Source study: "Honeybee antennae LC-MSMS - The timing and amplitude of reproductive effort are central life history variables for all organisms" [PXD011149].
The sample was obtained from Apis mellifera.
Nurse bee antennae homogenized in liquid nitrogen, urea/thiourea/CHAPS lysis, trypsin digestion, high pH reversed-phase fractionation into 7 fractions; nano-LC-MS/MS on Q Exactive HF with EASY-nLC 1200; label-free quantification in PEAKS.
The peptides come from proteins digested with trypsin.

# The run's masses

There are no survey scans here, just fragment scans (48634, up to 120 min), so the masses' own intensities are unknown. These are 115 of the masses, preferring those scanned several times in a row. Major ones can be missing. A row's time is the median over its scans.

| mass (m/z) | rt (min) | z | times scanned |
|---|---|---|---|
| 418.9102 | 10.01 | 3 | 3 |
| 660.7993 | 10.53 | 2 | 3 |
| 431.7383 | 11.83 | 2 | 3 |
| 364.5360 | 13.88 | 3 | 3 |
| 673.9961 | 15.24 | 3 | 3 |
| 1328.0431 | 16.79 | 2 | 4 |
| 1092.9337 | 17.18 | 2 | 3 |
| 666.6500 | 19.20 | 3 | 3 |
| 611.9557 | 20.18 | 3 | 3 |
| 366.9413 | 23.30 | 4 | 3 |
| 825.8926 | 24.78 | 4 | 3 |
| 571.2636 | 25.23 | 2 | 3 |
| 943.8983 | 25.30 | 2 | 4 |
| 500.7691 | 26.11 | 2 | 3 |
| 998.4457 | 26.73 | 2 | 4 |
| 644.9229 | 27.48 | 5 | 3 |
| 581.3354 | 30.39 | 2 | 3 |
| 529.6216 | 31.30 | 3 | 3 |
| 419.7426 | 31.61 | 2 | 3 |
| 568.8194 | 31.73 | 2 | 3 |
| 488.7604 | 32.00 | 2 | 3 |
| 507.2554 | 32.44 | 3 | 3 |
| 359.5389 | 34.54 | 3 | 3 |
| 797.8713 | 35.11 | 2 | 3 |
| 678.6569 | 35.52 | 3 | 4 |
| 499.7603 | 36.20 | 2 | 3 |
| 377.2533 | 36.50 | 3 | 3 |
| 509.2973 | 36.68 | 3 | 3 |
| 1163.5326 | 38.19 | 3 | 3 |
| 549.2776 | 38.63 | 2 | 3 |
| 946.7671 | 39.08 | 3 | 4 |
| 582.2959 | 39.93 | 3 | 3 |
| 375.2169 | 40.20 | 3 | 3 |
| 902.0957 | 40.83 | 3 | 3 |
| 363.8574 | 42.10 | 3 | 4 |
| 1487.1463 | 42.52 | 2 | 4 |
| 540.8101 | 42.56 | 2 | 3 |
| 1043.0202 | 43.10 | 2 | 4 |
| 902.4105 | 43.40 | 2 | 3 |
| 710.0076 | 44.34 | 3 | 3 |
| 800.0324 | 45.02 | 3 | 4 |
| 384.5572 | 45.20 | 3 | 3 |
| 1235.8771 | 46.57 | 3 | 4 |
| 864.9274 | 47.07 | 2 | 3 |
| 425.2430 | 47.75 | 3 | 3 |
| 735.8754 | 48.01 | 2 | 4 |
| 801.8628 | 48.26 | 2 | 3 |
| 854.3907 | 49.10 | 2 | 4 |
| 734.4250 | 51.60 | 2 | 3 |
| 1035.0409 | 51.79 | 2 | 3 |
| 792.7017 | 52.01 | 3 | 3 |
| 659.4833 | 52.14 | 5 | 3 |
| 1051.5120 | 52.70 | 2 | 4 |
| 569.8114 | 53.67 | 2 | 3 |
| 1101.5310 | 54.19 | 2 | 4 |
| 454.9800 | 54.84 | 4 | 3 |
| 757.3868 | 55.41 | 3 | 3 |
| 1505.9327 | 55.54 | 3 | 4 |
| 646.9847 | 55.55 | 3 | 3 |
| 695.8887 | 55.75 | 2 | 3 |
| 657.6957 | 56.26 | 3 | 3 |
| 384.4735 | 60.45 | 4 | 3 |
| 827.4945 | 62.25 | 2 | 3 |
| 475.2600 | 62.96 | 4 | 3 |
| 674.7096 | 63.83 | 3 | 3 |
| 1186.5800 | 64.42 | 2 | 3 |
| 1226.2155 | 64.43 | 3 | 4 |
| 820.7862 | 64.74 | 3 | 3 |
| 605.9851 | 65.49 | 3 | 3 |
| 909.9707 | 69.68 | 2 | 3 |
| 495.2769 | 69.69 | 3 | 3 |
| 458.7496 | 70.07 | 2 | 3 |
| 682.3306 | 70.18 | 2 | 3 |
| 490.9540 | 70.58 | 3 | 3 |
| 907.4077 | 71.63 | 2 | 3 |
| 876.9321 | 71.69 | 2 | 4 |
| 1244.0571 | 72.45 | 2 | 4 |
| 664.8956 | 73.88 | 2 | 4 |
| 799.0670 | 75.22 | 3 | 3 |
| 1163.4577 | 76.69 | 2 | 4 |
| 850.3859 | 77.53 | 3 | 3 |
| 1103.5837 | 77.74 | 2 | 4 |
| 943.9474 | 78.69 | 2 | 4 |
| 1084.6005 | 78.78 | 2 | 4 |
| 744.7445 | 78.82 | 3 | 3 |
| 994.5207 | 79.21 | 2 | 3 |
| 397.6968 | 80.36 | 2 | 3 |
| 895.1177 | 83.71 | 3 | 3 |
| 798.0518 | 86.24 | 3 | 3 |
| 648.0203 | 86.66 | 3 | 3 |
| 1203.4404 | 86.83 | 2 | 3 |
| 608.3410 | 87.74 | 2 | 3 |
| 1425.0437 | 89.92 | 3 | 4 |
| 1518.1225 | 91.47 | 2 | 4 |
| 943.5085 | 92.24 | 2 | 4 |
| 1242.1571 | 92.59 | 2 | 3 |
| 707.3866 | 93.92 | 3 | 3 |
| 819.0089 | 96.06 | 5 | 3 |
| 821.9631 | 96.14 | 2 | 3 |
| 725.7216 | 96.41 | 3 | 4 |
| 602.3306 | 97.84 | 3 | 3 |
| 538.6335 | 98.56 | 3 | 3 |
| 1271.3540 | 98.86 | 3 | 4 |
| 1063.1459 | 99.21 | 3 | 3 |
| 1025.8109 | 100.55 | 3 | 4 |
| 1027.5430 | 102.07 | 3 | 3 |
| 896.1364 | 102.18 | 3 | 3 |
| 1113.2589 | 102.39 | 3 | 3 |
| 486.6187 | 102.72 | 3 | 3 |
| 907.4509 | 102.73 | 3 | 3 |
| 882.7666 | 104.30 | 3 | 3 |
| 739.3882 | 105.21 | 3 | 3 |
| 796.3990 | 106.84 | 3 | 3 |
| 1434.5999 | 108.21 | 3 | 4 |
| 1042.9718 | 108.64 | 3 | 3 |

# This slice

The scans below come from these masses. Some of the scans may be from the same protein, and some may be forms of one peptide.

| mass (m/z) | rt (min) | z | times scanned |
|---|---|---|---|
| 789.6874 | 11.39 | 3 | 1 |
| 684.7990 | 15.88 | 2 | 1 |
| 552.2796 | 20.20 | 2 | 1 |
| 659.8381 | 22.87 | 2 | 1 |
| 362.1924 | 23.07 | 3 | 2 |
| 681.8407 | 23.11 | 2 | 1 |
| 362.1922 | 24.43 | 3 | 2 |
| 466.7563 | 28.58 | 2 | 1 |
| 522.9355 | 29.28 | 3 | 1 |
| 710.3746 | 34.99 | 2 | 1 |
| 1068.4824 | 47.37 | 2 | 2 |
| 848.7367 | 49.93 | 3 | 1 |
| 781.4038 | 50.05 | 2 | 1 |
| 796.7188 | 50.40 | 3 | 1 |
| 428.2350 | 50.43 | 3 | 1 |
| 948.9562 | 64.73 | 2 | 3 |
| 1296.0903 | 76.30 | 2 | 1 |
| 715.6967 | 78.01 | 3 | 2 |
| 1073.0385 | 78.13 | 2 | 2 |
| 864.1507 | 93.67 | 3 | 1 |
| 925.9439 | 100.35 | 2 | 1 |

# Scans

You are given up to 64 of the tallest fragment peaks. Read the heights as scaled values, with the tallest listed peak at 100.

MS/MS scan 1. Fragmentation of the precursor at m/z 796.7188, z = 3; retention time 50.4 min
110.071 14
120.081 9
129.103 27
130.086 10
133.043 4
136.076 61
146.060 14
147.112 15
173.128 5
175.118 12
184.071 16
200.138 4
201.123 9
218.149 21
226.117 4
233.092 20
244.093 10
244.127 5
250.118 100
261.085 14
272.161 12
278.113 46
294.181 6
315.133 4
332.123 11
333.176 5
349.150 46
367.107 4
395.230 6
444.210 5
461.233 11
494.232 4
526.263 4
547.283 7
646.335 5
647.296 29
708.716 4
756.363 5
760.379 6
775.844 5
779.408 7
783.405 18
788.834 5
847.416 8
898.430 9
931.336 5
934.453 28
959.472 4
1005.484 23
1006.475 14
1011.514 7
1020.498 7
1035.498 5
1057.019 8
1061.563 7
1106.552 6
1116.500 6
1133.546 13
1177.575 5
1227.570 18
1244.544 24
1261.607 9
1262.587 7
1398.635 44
Fragment assignments: y1 at 147.112, y2 at 218.149, y3 at 333.176, y4 at 461.233, y6 at 647.296, y7 at 760.379, y8 at 847.416, y9 at 934.453, y10 at 1005.484, y11 at 1133.546, y12 at 1261.607, y13 at 1398.635, y14²⁺ at 756.363, y19²⁺ at 1020.498, b2 at 278.113, b3 at 349.150, y1-H2O at 129.103, y1-NH3 at 130.086, y2-H2O at 200.138, y2-NH3 at 201.123, y4-NH3 at 444.210, y10-H2O²⁺ at 494.232, y11-NH3 at 1116.500, b2-NH3 at 261.085, b3-NH3 at 332.123, a2 at 250.118, int AAT-H2O at 226.117, int DQ at 244.093, int AAT at 244.127, imm(H) at 110.071, imm(Y) at 136.076
Possible peptides:
1. NYAATIDQLHQQASSLGEQDAK (99%)
From: Spectrin beta chain (LOC411744, A0A7M7GUT9)

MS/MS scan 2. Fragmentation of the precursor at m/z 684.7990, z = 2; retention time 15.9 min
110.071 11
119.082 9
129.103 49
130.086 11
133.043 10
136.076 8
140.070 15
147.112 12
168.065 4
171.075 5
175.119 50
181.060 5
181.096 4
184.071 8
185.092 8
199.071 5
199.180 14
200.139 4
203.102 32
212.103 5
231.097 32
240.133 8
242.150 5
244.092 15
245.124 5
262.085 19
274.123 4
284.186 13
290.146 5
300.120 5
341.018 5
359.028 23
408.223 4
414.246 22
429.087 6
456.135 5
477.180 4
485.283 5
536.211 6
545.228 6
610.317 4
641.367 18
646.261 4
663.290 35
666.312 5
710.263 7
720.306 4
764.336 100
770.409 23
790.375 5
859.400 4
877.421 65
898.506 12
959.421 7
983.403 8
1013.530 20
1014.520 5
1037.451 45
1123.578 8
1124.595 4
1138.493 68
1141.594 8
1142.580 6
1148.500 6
Fragment assignments: y1 at 175.119, y2 at 290.146, y5 at 663.290, y6 at 764.336, y7 at 877.421, y8 at 1037.451, y9 at 1138.493, b2 at 231.097, y5-NH3 at 646.261, a2 at 203.102, int TC(+57.02) at 262.085, int C(+57.02)L at 274.123, imm(C(cam)) at 133.043
Possible peptides:
1. TETC(+57.02)LTNC(+57.02)VDR (99%)
From: Mitochondrial import inner membrane translocase subunit (726498, A0A7M7G2Z1)

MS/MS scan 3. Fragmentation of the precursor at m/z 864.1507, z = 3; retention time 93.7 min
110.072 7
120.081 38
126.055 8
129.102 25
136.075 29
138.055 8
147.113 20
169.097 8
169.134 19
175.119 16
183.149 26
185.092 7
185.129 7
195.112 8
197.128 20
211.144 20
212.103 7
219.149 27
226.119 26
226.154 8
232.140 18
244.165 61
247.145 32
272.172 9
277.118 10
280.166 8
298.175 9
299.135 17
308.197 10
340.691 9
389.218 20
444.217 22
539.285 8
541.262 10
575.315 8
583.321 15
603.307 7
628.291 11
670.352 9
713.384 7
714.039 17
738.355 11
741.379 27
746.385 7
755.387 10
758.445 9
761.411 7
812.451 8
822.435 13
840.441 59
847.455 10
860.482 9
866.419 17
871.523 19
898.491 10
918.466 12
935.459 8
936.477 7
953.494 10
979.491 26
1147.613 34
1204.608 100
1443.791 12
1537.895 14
Fragment assignments: y1 at 147.113, y2 at 244.165, y7 at 758.445, y8 at 871.523, y14 at 1443.791, b2 at 185.092, b3 at 299.135, b6 at 628.291, b7 at 741.379, b8 at 840.441, b11 at 1147.613, y1-H2O at 129.102, y2-H2O at 226.154, b8-H2O at 822.435, a7 at 713.384, a8 at 812.451, int PPL at 308.197, int PNSLE at 541.262
Possible peptides:
1. SPNSLEIVPPLPTSSSLLSVNTIPK (90%)
From: Uncharacterized protein LOC409039 isoform X1 (LOC409039, A0A7M7R6L6)
Looks chimeric with: FVFEPQLQFFPDGR/2 at m/z 863.94, with y1 at 175.119, y2 at 232.140, b2 at 247.145, y4 at 444.217, y6 at 738.355, y7 at 866.419, y10 at 1204.608

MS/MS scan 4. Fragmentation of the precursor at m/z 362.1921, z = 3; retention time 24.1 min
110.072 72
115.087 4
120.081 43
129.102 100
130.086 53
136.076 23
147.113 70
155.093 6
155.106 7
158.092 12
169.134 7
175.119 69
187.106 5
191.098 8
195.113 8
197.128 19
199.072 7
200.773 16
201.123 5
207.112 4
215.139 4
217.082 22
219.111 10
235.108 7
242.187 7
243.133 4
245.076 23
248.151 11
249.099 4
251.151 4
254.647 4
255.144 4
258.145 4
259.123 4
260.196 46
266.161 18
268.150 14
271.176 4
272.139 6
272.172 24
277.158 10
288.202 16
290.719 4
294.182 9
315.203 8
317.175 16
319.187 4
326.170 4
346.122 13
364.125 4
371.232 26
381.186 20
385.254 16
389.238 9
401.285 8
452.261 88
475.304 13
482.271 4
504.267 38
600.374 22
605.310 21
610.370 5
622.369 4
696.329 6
Fragment assignments: y1 at 147.113, y2 at 260.196, y3 at 389.238, y4 at 504.267, y5 at 605.310, b2 at 266.161, b3 at 381.186, b3²⁺ at 191.098, b6 at 696.329, y1-H2O at 129.102, y1-NH3 at 130.086, y2-H2O at 242.187, y3-H2O at 371.232, b2-H2O at 248.151, int TDE at 346.122, imm(H) at 110.072
Possible peptides:
1. HKDVTDELK (99%)
From: Spectrin beta chain (LOC411744, A0A7M7GUT9)

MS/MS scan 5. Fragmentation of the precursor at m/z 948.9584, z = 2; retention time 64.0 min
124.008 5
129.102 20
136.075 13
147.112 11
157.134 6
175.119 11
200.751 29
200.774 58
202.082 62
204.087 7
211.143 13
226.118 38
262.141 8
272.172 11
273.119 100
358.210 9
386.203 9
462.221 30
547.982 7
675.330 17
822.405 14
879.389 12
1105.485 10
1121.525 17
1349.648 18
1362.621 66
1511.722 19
Fragment assignments: y1 at 147.112, y2 at 262.141, y4 at 462.221, y6 at 675.330, y7 at 822.405, y10 at 1121.525, y13 at 1511.722, b2 at 202.082, b3 at 273.119, b4 at 386.203, y1-H2O at 129.102, a4 at 358.210, imm(Y) at 136.075
Possible peptides:
1. SNAIYNLNNAFNVAEDK (99%)
From: Spectrin beta chain (LOC411744, A0A7M7GUT9)

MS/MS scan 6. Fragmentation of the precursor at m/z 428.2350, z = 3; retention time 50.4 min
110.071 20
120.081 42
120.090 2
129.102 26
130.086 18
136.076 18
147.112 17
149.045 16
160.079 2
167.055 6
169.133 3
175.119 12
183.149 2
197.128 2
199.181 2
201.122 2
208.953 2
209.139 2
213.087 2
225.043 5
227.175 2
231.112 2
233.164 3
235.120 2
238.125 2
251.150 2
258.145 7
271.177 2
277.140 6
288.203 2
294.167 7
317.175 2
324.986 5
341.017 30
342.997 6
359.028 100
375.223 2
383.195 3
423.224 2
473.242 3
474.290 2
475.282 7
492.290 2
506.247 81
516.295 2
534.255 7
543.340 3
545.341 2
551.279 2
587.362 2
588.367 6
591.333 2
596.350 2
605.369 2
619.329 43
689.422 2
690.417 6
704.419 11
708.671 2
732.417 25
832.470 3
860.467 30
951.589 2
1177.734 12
Fragment assignments: y1 at 147.112, y3 at 423.224, y4 at 551.279, b2 at 294.167, b4 at 506.247, b5 at 619.329, b6 at 732.417, b7 at 860.467, y1-H2O at 129.102, y1-NH3 at 130.086, y2-H2O at 258.145, y4-NH3 at 534.255, b2-NH3 at 277.140, a5 at 591.333, a6 at 704.419, int LI-CO at 199.181, int PD at 213.087, int LI at 227.175, imm(H) at 110.071, imm(F) at 120.081
Possible peptides:
1. HRPDLIQFEK (99%)
From: Spectrin beta chain (LOC411744, A0A7M7GUT9)

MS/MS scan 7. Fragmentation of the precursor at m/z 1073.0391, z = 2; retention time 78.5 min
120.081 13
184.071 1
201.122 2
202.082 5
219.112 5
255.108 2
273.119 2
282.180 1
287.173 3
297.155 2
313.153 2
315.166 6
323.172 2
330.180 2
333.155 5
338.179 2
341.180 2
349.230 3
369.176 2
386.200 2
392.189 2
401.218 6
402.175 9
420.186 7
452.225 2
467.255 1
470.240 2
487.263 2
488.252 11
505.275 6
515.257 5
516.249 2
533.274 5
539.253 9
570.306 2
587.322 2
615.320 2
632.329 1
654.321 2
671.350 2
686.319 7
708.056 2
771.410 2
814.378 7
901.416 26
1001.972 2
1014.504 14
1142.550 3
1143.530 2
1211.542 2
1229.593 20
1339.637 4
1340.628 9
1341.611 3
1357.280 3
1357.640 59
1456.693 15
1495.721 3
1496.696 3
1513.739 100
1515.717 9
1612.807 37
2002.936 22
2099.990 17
Fragment assignments: y2 at 338.179, y3 at 452.225, y4 at 539.253, y5 at 686.319, y6 at 814.378, y7 at 901.416, y8 at 1014.504, y9 at 1142.550, y10 at 1229.593, y11 at 1357.640, y12 at 1456.693, y13 at 1513.739, y14 at 1612.807, b2 at 219.112, b3 at 333.155, b4 at 420.186, b5 at 533.274, b6 at 632.329, y11-H2O at 1339.637, y11-NH3 at 1340.628, y13-H2O at 1495.721, y13-NH3 at 1496.696, b4-H2O at 402.175, b5-H2O at 515.257, b5-NH3 at 516.249, b6-NH3 at 615.320, b7-H2O at 671.350, b8-NH3 at 771.410, a4 at 392.189, a5 at 505.275, int NS-H2O at 184.071, int SL at 201.122, int NS at 202.082, int ANS-H2O at 255.108, int ANS at 273.119, int NSL-H2O at 297.155, int NSL at 315.166, int ANSL at 386.200, imm(F) at 120.081
Possible peptides:
1. FANSLVGVQSQLSQFSNYR (99%)
From: Spectrin beta chain (LOC411744, A0A7M7GUT9)

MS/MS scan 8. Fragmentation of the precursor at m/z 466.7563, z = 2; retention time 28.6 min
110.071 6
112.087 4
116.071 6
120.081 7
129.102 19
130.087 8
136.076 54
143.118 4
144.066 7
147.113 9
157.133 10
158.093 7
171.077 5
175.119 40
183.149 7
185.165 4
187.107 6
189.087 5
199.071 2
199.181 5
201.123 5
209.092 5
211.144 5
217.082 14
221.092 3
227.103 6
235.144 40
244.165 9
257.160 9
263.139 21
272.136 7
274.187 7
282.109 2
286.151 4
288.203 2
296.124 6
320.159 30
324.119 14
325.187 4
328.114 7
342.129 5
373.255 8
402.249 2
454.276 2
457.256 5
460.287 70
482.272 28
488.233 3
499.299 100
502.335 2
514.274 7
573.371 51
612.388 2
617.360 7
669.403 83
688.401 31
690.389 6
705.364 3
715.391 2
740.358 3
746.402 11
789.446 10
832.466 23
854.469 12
Fragment assignments: y1 at 175.119, y2 at 274.187, y3 at 373.255, y4 at 460.287, y5 at 573.371, y6 at 688.401, y7 at 789.446, b1 at 144.066, y1-NH3 at 158.093, y2-NH3 at 257.160, b2-H2O at 227.103, b3-H2O at 342.129, a1 at 116.071, imm(R-NH3) at 112.087
Possible peptides:
1. (+42.01)-TTDISVVR (99%)
From: Spectrin beta chain (LOC411744, A0A7M7GUT9)
Looks chimeric with: VYGIPINR/2 at m/z 466.27, with b2 at 263.139, b3 at 320.159, y4 at 499.299, y6 at 669.403, y7 at 832.466

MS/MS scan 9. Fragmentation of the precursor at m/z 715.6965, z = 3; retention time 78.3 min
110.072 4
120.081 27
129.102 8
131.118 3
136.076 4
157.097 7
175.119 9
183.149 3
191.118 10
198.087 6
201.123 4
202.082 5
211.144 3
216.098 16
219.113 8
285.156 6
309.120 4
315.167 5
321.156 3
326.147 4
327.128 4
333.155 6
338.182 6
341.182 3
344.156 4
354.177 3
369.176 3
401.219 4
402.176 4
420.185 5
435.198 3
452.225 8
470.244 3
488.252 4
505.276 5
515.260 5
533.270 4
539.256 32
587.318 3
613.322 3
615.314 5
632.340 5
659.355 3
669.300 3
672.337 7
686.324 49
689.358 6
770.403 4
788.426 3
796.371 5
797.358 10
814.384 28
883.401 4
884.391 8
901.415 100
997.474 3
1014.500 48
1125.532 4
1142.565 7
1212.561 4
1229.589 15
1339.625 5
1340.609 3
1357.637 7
Same neutral mass as scan 7, at another charge and at about the same time. Shared peaks include that scan's y4, y5, y6, y7, y8, y9, y10 and y11.
Fragment assignments: y1 at 175.119, y2 at 338.182, y3 at 452.225, y4 at 539.256, y5 at 686.324, y6 at 814.384, y7 at 901.415, y8 at 1014.500, y9 at 1142.565, y10 at 1229.589, y11 at 1357.637, b2 at 219.113, b3 at 333.155, b4 at 420.185, b5 at 533.270, b6 at 632.340, b7 at 689.358, b8 at 788.426, y2-NH3 at 321.156, y3-NH3 at 435.198, y5-NH3 at 669.300, y6-H2O at 796.371, y6-NH3 at 797.358, y7-H2O at 883.401, y7-NH3 at 884.391, y8-NH3 at 997.474, y9-NH3 at 1125.532, y10-NH3 at 1212.561, y11-H2O at 1339.625, y11-NH3 at 1340.609, b4-H2O at 402.176, b5-H2O at 515.260, b6-NH3 at 615.314, b7-NH3 at 672.337, a2 at 191.118, a5 at 505.276, int VG-CO at 129.102, int VG at 157.097, int QS-H2O at 198.087, int SL at 201.123, int NS at 202.082, int QS at 216.098, int GVQ at 285.156, int NSL at 315.167, int QSQ-H2O at 326.147, int QSQ at 344.156, imm(F) at 120.081, imm(Y) at 136.076
Possible peptides:
1. FANSLVGVQSQLSQFSNYR (99%)
From: Spectrin beta chain (LOC411744, A0A7M7GUT9)

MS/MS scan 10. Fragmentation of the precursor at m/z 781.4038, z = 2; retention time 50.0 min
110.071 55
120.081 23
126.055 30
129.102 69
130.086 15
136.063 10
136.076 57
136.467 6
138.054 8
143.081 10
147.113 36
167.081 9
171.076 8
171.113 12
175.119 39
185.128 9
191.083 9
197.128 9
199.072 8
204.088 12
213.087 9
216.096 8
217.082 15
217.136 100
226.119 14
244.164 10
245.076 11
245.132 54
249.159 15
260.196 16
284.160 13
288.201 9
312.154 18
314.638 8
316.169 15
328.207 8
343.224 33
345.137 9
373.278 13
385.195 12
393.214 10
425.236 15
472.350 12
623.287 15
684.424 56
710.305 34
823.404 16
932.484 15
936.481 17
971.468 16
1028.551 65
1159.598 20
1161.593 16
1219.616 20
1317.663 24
Fragment assignments: y1 at 147.113, y2 at 260.196, y3 at 373.278, y4 at 472.350, y6 at 684.424, y9 at 1028.551, y10 at 1159.598, y12 at 1317.663, b2 at 245.132, b3 at 316.169, y1-H2O at 129.102, y1-NH3 at 130.086, b4-H2O at 385.195, a2 at 217.136, int PDV at 312.154, int SQE at 345.137, int PDVI at 425.236
Possible peptides:
1. MLASMSQEPDVILK (99%)
From: La protein homolog (411833, A0A7M7R780)

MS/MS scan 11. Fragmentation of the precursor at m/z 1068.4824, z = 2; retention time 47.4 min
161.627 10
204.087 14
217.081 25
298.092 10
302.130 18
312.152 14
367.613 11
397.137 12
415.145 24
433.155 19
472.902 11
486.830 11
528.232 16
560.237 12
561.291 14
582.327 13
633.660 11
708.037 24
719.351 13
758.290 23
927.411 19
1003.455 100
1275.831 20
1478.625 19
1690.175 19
Fragment assignments: y5 at 561.291, y9 at 1003.455, b2 at 217.081, b4 at 433.155, b4-H2O at 415.145, b5-H2O at 528.232
Possible peptides:
1. SEESILTNMQPESEEADVK (60%)
From: Uncharacterized protein LOC724160 isoform X1 (724160, A0A7M7FXS7), if the peptide is right

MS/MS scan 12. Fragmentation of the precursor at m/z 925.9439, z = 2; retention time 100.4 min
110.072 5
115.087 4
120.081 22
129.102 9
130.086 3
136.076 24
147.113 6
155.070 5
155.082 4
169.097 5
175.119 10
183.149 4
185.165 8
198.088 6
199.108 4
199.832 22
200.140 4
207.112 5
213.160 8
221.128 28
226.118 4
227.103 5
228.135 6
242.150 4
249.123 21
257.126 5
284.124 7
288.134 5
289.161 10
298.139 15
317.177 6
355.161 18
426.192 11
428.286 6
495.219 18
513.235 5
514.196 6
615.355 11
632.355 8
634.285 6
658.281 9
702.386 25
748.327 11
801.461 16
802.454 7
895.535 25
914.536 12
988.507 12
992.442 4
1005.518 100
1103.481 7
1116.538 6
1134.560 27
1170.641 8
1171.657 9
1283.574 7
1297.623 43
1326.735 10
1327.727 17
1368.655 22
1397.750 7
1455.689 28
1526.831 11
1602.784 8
Fragment assignments: y1 at 175.119, y5 at 632.355, y8 at 1005.518, y9 at 1134.560, y10 at 1297.623, y11 at 1368.655, y12 at 1455.689, b2 at 249.123, a2 at 221.128, int IV-CO at 185.165, int EP-CO at 199.108, int NI-CO at 200.140, int IV at 213.160, int EP at 227.103, int NI at 228.135, imm(F) at 120.081, imm(Y) at 136.076
Possible peptides:
1. TFFSAYEPFENIVMR (99%)
From: La protein homolog (411833, A0A7M7R780)

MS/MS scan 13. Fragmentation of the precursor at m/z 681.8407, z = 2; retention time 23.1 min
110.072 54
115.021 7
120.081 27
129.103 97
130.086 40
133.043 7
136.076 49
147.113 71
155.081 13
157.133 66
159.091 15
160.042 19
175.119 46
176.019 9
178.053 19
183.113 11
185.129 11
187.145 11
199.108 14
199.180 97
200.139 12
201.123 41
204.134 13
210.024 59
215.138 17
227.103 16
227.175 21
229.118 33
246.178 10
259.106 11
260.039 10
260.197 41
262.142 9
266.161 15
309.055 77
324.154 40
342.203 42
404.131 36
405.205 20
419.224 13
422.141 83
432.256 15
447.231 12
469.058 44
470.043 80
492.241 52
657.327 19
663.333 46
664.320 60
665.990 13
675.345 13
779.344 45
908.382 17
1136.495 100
Fragment assignments: y1 at 147.113, y4 at 405.205, y5 at 492.241, y7 at 664.320, y8 at 779.344, y9 at 908.382, y11 at 1136.495, b2 at 227.175, b3 at 342.203, y1-H2O at 129.103, y1-NH3 at 130.086, y7-NH3²⁺ at 324.154, a2 at 199.180
Possible peptides:
1. IIDLEDTASGNSK (99%)
From: Uncharacterized protein LOC724160 isoform X1 (724160, A0A7M7FXS7)

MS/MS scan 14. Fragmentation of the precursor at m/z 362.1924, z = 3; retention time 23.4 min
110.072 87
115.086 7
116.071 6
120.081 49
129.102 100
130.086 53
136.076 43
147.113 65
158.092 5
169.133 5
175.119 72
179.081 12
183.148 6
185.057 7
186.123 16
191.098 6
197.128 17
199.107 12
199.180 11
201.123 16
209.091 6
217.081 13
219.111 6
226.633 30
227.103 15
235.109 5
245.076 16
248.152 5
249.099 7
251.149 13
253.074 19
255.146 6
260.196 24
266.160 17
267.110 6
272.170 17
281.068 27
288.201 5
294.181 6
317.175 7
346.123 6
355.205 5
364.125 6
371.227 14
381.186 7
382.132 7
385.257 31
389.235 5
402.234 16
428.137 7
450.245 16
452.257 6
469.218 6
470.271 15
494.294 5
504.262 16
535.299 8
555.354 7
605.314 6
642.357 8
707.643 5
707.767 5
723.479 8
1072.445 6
Same precursor as scan 4. Shared peaks include scan 4's b2, b3, b3²⁺, y1, y2, y3, y4 and y5.
Fragment assignments: y1 at 147.113, y2 at 260.196, y3 at 389.235, y4 at 504.262, y5 at 605.314, b2 at 266.160, b3 at 381.186, b3²⁺ at 191.098, y1-H2O at 129.102, y1-NH3 at 130.086, y3-H2O at 371.227, b2-H2O at 248.152, int TDE at 346.123, imm(H) at 110.072
Possible peptides:
1. HKDVTDELK (99%)
From: Spectrin beta chain (LOC411744, A0A7M7GUT9)

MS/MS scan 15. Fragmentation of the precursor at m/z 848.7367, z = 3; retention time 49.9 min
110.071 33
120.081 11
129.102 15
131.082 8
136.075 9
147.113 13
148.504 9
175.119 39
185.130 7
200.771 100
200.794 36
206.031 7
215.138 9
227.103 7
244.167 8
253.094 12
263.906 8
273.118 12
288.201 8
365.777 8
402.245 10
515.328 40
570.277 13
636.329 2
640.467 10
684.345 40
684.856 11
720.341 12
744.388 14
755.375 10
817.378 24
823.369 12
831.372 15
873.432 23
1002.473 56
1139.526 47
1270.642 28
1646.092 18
Fragment assignments: y1 at 175.119, y2 at 288.201, y3 at 402.245, y4 at 515.328, y6 at 744.388, y7 at 873.432, y8 at 1002.473, y9 at 1139.526, y9²⁺ at 570.277, y12²⁺ at 755.375, b3 at 273.118, a2 at 131.082, imm(H) at 110.071, imm(F) at 120.081
Possible peptides:
1. ASNFDKDKEIEQHEENDLNLR (99%)
From: Uncharacterized protein LOC724160 isoform X1 (724160, A0A7M7FXS7)

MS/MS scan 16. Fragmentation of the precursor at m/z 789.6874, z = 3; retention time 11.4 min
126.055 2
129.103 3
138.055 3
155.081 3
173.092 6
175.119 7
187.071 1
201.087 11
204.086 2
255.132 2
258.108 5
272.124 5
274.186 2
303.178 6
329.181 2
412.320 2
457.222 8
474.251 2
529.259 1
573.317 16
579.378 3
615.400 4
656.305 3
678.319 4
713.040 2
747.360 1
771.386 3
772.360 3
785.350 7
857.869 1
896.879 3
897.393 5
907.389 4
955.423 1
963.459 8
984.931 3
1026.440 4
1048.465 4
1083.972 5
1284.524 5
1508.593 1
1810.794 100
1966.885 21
Fragment assignments: y1 at 175.119, y2 at 303.178, y5 at 656.305, y6 at 785.350, y16 at 1810.794, y17²⁺ at 955.423, y18 at 1966.885, y19²⁺ at 1048.465, y20²⁺ at 1083.972, b2 at 201.087, b3 at 272.124, y16-NH3²⁺ at 897.393, a2 at 173.092, int EG at 187.071, int EQ at 258.108
Possible peptides:
1. AEAEGVPSGERPTGEDESHEQR (90%)
From: a variant or close relative of Spectrin beta chain (LOC411744, A0A7M7GUT9)

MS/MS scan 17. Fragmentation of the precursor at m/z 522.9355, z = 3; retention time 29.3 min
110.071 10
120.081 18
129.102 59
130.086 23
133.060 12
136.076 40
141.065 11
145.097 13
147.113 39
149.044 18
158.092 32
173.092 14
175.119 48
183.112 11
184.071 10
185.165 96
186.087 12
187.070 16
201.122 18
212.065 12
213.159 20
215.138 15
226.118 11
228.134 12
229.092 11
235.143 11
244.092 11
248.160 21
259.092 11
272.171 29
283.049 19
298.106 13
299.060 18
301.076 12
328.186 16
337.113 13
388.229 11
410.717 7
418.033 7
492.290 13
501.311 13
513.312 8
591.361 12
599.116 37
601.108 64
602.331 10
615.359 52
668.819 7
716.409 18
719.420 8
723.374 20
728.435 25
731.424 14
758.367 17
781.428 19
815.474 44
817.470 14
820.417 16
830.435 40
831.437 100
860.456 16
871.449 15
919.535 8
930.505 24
Fragment assignments: y1 at 147.113, y2 at 248.160, b2 at 213.159, y1-H2O at 129.102, y1-NH3 at 130.086, y11-H2O²⁺ at 668.819, a2 at 185.165, imm(Y) at 136.076
Possible peptides:
1. VLEGEEEEKYLTK (90%)
From: La protein homolog (411833, A0A7M7R780)

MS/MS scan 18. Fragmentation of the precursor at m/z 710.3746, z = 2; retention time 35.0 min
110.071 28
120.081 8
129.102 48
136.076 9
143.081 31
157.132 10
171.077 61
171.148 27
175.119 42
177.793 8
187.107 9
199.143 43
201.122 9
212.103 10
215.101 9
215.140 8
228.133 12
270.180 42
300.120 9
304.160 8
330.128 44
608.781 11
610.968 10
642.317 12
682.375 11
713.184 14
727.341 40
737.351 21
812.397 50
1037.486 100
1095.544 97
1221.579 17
Fragment assignments: y1 at 175.119, y8 at 1037.486, b2 at 199.143, b3 at 270.180, a2 at 171.148, imm(Y) at 136.076
Possible peptides:
1. VVALPSQNC(+57.02)LYR (70%)
From: Syntaxin-binding protein 5-like (LOC408267, A0A7M7GXH4), if the peptide is right

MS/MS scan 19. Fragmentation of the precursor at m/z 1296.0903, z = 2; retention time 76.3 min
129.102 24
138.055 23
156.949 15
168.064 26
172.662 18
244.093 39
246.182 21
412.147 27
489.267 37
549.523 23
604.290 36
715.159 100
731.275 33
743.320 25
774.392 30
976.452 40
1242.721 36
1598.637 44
Fragment assignments: y2 at 246.182, y4 at 489.267, y5 at 604.290, y7 at 774.392, y9 at 976.452, b6 at 731.275, y1-H2O at 129.102, b13-NH3²⁺ at 743.320
Possible peptides:
1. (+42.01)-MENGQEENKAETVISDAVDNEVK (90%)
From: La protein homolog (411833, A0A7M7R780)

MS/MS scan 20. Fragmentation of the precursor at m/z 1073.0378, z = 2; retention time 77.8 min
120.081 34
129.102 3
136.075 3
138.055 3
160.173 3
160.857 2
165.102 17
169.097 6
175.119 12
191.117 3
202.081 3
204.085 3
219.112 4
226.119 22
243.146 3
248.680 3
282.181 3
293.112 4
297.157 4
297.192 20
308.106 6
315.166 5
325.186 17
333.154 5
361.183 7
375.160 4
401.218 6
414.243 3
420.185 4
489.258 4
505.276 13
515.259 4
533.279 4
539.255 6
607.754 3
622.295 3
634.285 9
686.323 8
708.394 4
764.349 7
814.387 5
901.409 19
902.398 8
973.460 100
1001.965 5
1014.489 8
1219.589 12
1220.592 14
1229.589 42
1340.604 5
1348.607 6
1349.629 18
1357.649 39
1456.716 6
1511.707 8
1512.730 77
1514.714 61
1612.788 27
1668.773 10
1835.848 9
The same precursor as scan 7. Recurring here: scan 7's y5, y6, y7, y8, y10, y11, y12 and y14.
Fragment assignments: y1 at 175.119, y4 at 539.255, y5 at 686.323, y6 at 814.387, y7 at 901.409, y8 at 1014.489, y10 at 1229.589, y11 at 1357.649, y12 at 1456.716, y14 at 1612.788, b2 at 219.112, b3 at 333.154, b4 at 420.185, b5 at 533.279, y11-NH3 at 1340.604, b5-H2O at 515.259, a2 at 191.117, a5 at 505.276, int NSL-H2O at 297.157, int NSL at 315.166, imm(F) at 120.081, imm(Y) at 136.075
Possible peptides:
1. FANSLVGVQSQLSQFSNYR (99%)
From: Spectrin beta chain (LOC411744, A0A7M7GUT9)
Looks chimeric with: FC(+57.02)PAGVYEFVPLESGEGER/2 at m/z 1071.99, with b2 at 308.106, y3 at 361.183, y9 at 973.460, y11 at 1219.589, y13 at 1511.707

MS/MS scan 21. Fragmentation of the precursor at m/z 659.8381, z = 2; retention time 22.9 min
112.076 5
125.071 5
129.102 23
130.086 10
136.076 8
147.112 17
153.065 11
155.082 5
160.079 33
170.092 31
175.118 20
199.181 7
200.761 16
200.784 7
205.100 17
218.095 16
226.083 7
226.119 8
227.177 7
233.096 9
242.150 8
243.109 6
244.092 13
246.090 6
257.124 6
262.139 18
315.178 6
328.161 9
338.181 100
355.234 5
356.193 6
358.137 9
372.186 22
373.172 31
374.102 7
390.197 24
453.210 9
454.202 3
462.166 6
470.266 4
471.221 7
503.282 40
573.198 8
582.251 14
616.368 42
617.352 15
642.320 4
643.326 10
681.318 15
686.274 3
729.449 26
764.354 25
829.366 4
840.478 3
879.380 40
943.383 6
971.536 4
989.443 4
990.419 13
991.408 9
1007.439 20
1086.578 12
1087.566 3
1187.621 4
Fragment assignments: y1 at 147.112, y2 at 262.139, y3 at 390.197, y4 at 503.282, y5 at 616.368, y6 at 729.449, y9 at 1086.578, y10 at 1187.621, b2 at 233.096, b4 at 462.166, y1-H2O at 129.102, y1-NH3 at 130.086, y3-H2O at 372.186, y3-NH3 at 373.172, y7-NH3 at 840.478, b5-NH3 at 573.198, b6-NH3 at 686.274, a2 at 205.100, int QIL at 355.234, int NQI at 356.193, int DNQ at 358.137, int DNQI at 471.221
Possible peptides:
1. MTDNQILIQDK (99%)
From: La protein homolog (411833, A0A7M7R780)
Looks chimeric with: NMQDM(+15.99)VEDYR/2 at m/z 658.77, with y1 at 175.118, b2 at 246.090, y2 at 338.181, y3 at 453.210, y4 at 582.251, y5 at 681.318, y7 at 943.383

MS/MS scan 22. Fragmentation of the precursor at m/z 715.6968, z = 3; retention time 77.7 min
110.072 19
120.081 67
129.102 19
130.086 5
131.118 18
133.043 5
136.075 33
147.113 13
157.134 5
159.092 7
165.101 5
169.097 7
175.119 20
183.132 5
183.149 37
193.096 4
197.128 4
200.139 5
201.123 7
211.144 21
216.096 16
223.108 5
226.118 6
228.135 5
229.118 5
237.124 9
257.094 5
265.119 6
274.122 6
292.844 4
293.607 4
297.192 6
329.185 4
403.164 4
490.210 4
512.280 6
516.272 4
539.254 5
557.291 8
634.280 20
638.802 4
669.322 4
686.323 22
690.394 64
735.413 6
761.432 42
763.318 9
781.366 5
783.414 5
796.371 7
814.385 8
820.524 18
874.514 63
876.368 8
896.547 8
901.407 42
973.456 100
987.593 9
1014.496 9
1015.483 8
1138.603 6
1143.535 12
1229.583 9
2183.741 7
Same precursor as scan 9. Recurring here: scan 9's y1, y4, y5, y6, y7, y8 and y10.
Fragment assignments: y1 at 175.119, y4 at 539.254, y5 at 686.323, y6 at 814.385, y7 at 901.407, y8 at 1014.496, y10 at 1229.583, y6-H2O at 796.371, b4-NH3 at 403.164, imm(F) at 120.081, imm(Y) at 136.075
Possible peptides:
1. FANSLVGVQSQLSQFSNYR (90%)
From: Spectrin beta chain (LOC411744, A0A7M7GUT9)

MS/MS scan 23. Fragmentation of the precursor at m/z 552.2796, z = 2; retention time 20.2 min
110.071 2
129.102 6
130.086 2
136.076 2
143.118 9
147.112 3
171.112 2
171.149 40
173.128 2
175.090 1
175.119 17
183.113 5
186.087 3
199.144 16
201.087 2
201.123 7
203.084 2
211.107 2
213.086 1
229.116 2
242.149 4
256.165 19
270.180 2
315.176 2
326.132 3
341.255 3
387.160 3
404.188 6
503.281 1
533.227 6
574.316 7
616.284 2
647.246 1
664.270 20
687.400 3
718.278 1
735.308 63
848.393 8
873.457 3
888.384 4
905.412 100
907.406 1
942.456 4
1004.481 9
Fragment assignments: y1 at 175.119, y3 at 404.188, y4 at 533.227, y5 at 664.270, y6 at 735.308, y7 at 848.393, y8 at 905.412, y9 at 1004.481, b2 at 199.144, b3 at 256.165, y3-NH3 at 387.160, y5-NH3 at 647.246, y6-NH3 at 718.278, y8-NH3 at 888.384, a2 at 171.149, int GI-CO at 143.118, int GI at 171.112, int AM-CO at 175.090, int AM at 203.084, int GIA at 242.149, int VGI at 270.180
Possible peptides:
1. VVGIAMENDR (99%)
From: Spectrin beta chain (LOC411744, A0A7M7GUT9)

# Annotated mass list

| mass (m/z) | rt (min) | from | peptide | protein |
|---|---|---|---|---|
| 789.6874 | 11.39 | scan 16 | AEAEGVPSGERPTGEDESHEQR | a variant or close relative of Spectrin beta chain (A0A7M7GUT9) |
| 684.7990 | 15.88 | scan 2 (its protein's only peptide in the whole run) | TETC(+57.02)LTNC(+57.02)VDR | Mitochondrial import inner membrane translocase subunit (A0A7M7G2Z1) (rests on one peptide) |
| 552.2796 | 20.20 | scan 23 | VVGIAMENDR | Spectrin beta chain (A0A7M7GUT9) |
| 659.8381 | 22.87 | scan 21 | MTDNQILIQDK | La protein homolog (A0A7M7R780) |
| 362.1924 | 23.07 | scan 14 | HKDVTDELK | Spectrin beta chain (A0A7M7GUT9) |
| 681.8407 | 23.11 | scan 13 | IIDLEDTASGNSK | Uncharacterized protein LOC724160 isoform X1 (A0A7M7FXS7) |
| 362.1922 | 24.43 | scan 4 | HKDVTDELK | Spectrin beta chain (A0A7M7GUT9) |
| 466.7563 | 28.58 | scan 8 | (+42.01)-TTDISVVR | Spectrin beta chain (A0A7M7GUT9) |
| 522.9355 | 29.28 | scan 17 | VLEGEEEEKYLTK | La protein homolog (A0A7M7R780) |
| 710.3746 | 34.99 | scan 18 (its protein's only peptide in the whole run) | VVALPSQNC(+57.02)LYR (uncertain) | Syntaxin-binding protein 5-like (A0A7M7GXH4), if the peptide is right (rests on one peptide) |
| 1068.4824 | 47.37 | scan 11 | SEESILTNMQPESEEADVK (uncertain) | Uncharacterized protein LOC724160 isoform X1 (A0A7M7FXS7), if the peptide is right |
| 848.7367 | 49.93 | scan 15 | ASNFDKDKEIEQHEENDLNLR | Uncharacterized protein LOC724160 isoform X1 (A0A7M7FXS7) |
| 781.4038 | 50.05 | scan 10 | MLASMSQEPDVILK | La protein homolog (A0A7M7R780) |
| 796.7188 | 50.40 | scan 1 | NYAATIDQLHQQASSLGEQDAK | Spectrin beta chain (A0A7M7GUT9) |
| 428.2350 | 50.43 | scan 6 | HRPDLIQFEK | Spectrin beta chain (A0A7M7GUT9) |
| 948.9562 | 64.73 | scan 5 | SNAIYNLNNAFNVAEDK | Spectrin beta chain (A0A7M7GUT9) |
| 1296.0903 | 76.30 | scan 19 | (+42.01)-MENGQEENKAETVISDAVDNEVK | La protein homolog (A0A7M7R780) |
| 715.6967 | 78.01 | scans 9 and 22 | FANSLVGVQSQLSQFSNYR | Spectrin beta chain (A0A7M7GUT9) |
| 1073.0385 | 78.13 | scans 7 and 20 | FANSLVGVQSQLSQFSNYR | Spectrin beta chain (A0A7M7GUT9) |
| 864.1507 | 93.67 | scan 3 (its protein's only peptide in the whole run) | SPNSLEIVPPLPTSSSLLSVNTIPK | Uncharacterized protein LOC409039 isoform X1 (A0A7M7R6L6) (rests on one peptide) |
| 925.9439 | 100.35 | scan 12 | TFFSAYEPFENIVMR | La protein homolog (A0A7M7R780) |

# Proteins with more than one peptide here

- Scans 1, 4, 5, 6, 7, 8, 9, 14, 16, 20, 22 and 23: 8 peptides of Spectrin beta chain (LOC411744, A0A7M7GUT9) or of its close relatives.
- Scans 10, 12, 17, 19 and 21: 5 peptides of La protein homolog (411833, A0A7M7R780). These scans cover residues 1-23, 89-102, 160-174, 329-339 and 345-357 of its 404 residues.
- Scans 13 and 15: 2 peptides of Uncharacterized protein LOC724160 isoform X1 (724160, A0A7M7FXS7). These scans cover residues 83-95 and 184-204 of its 498 residues. Scan 11 may belong here too.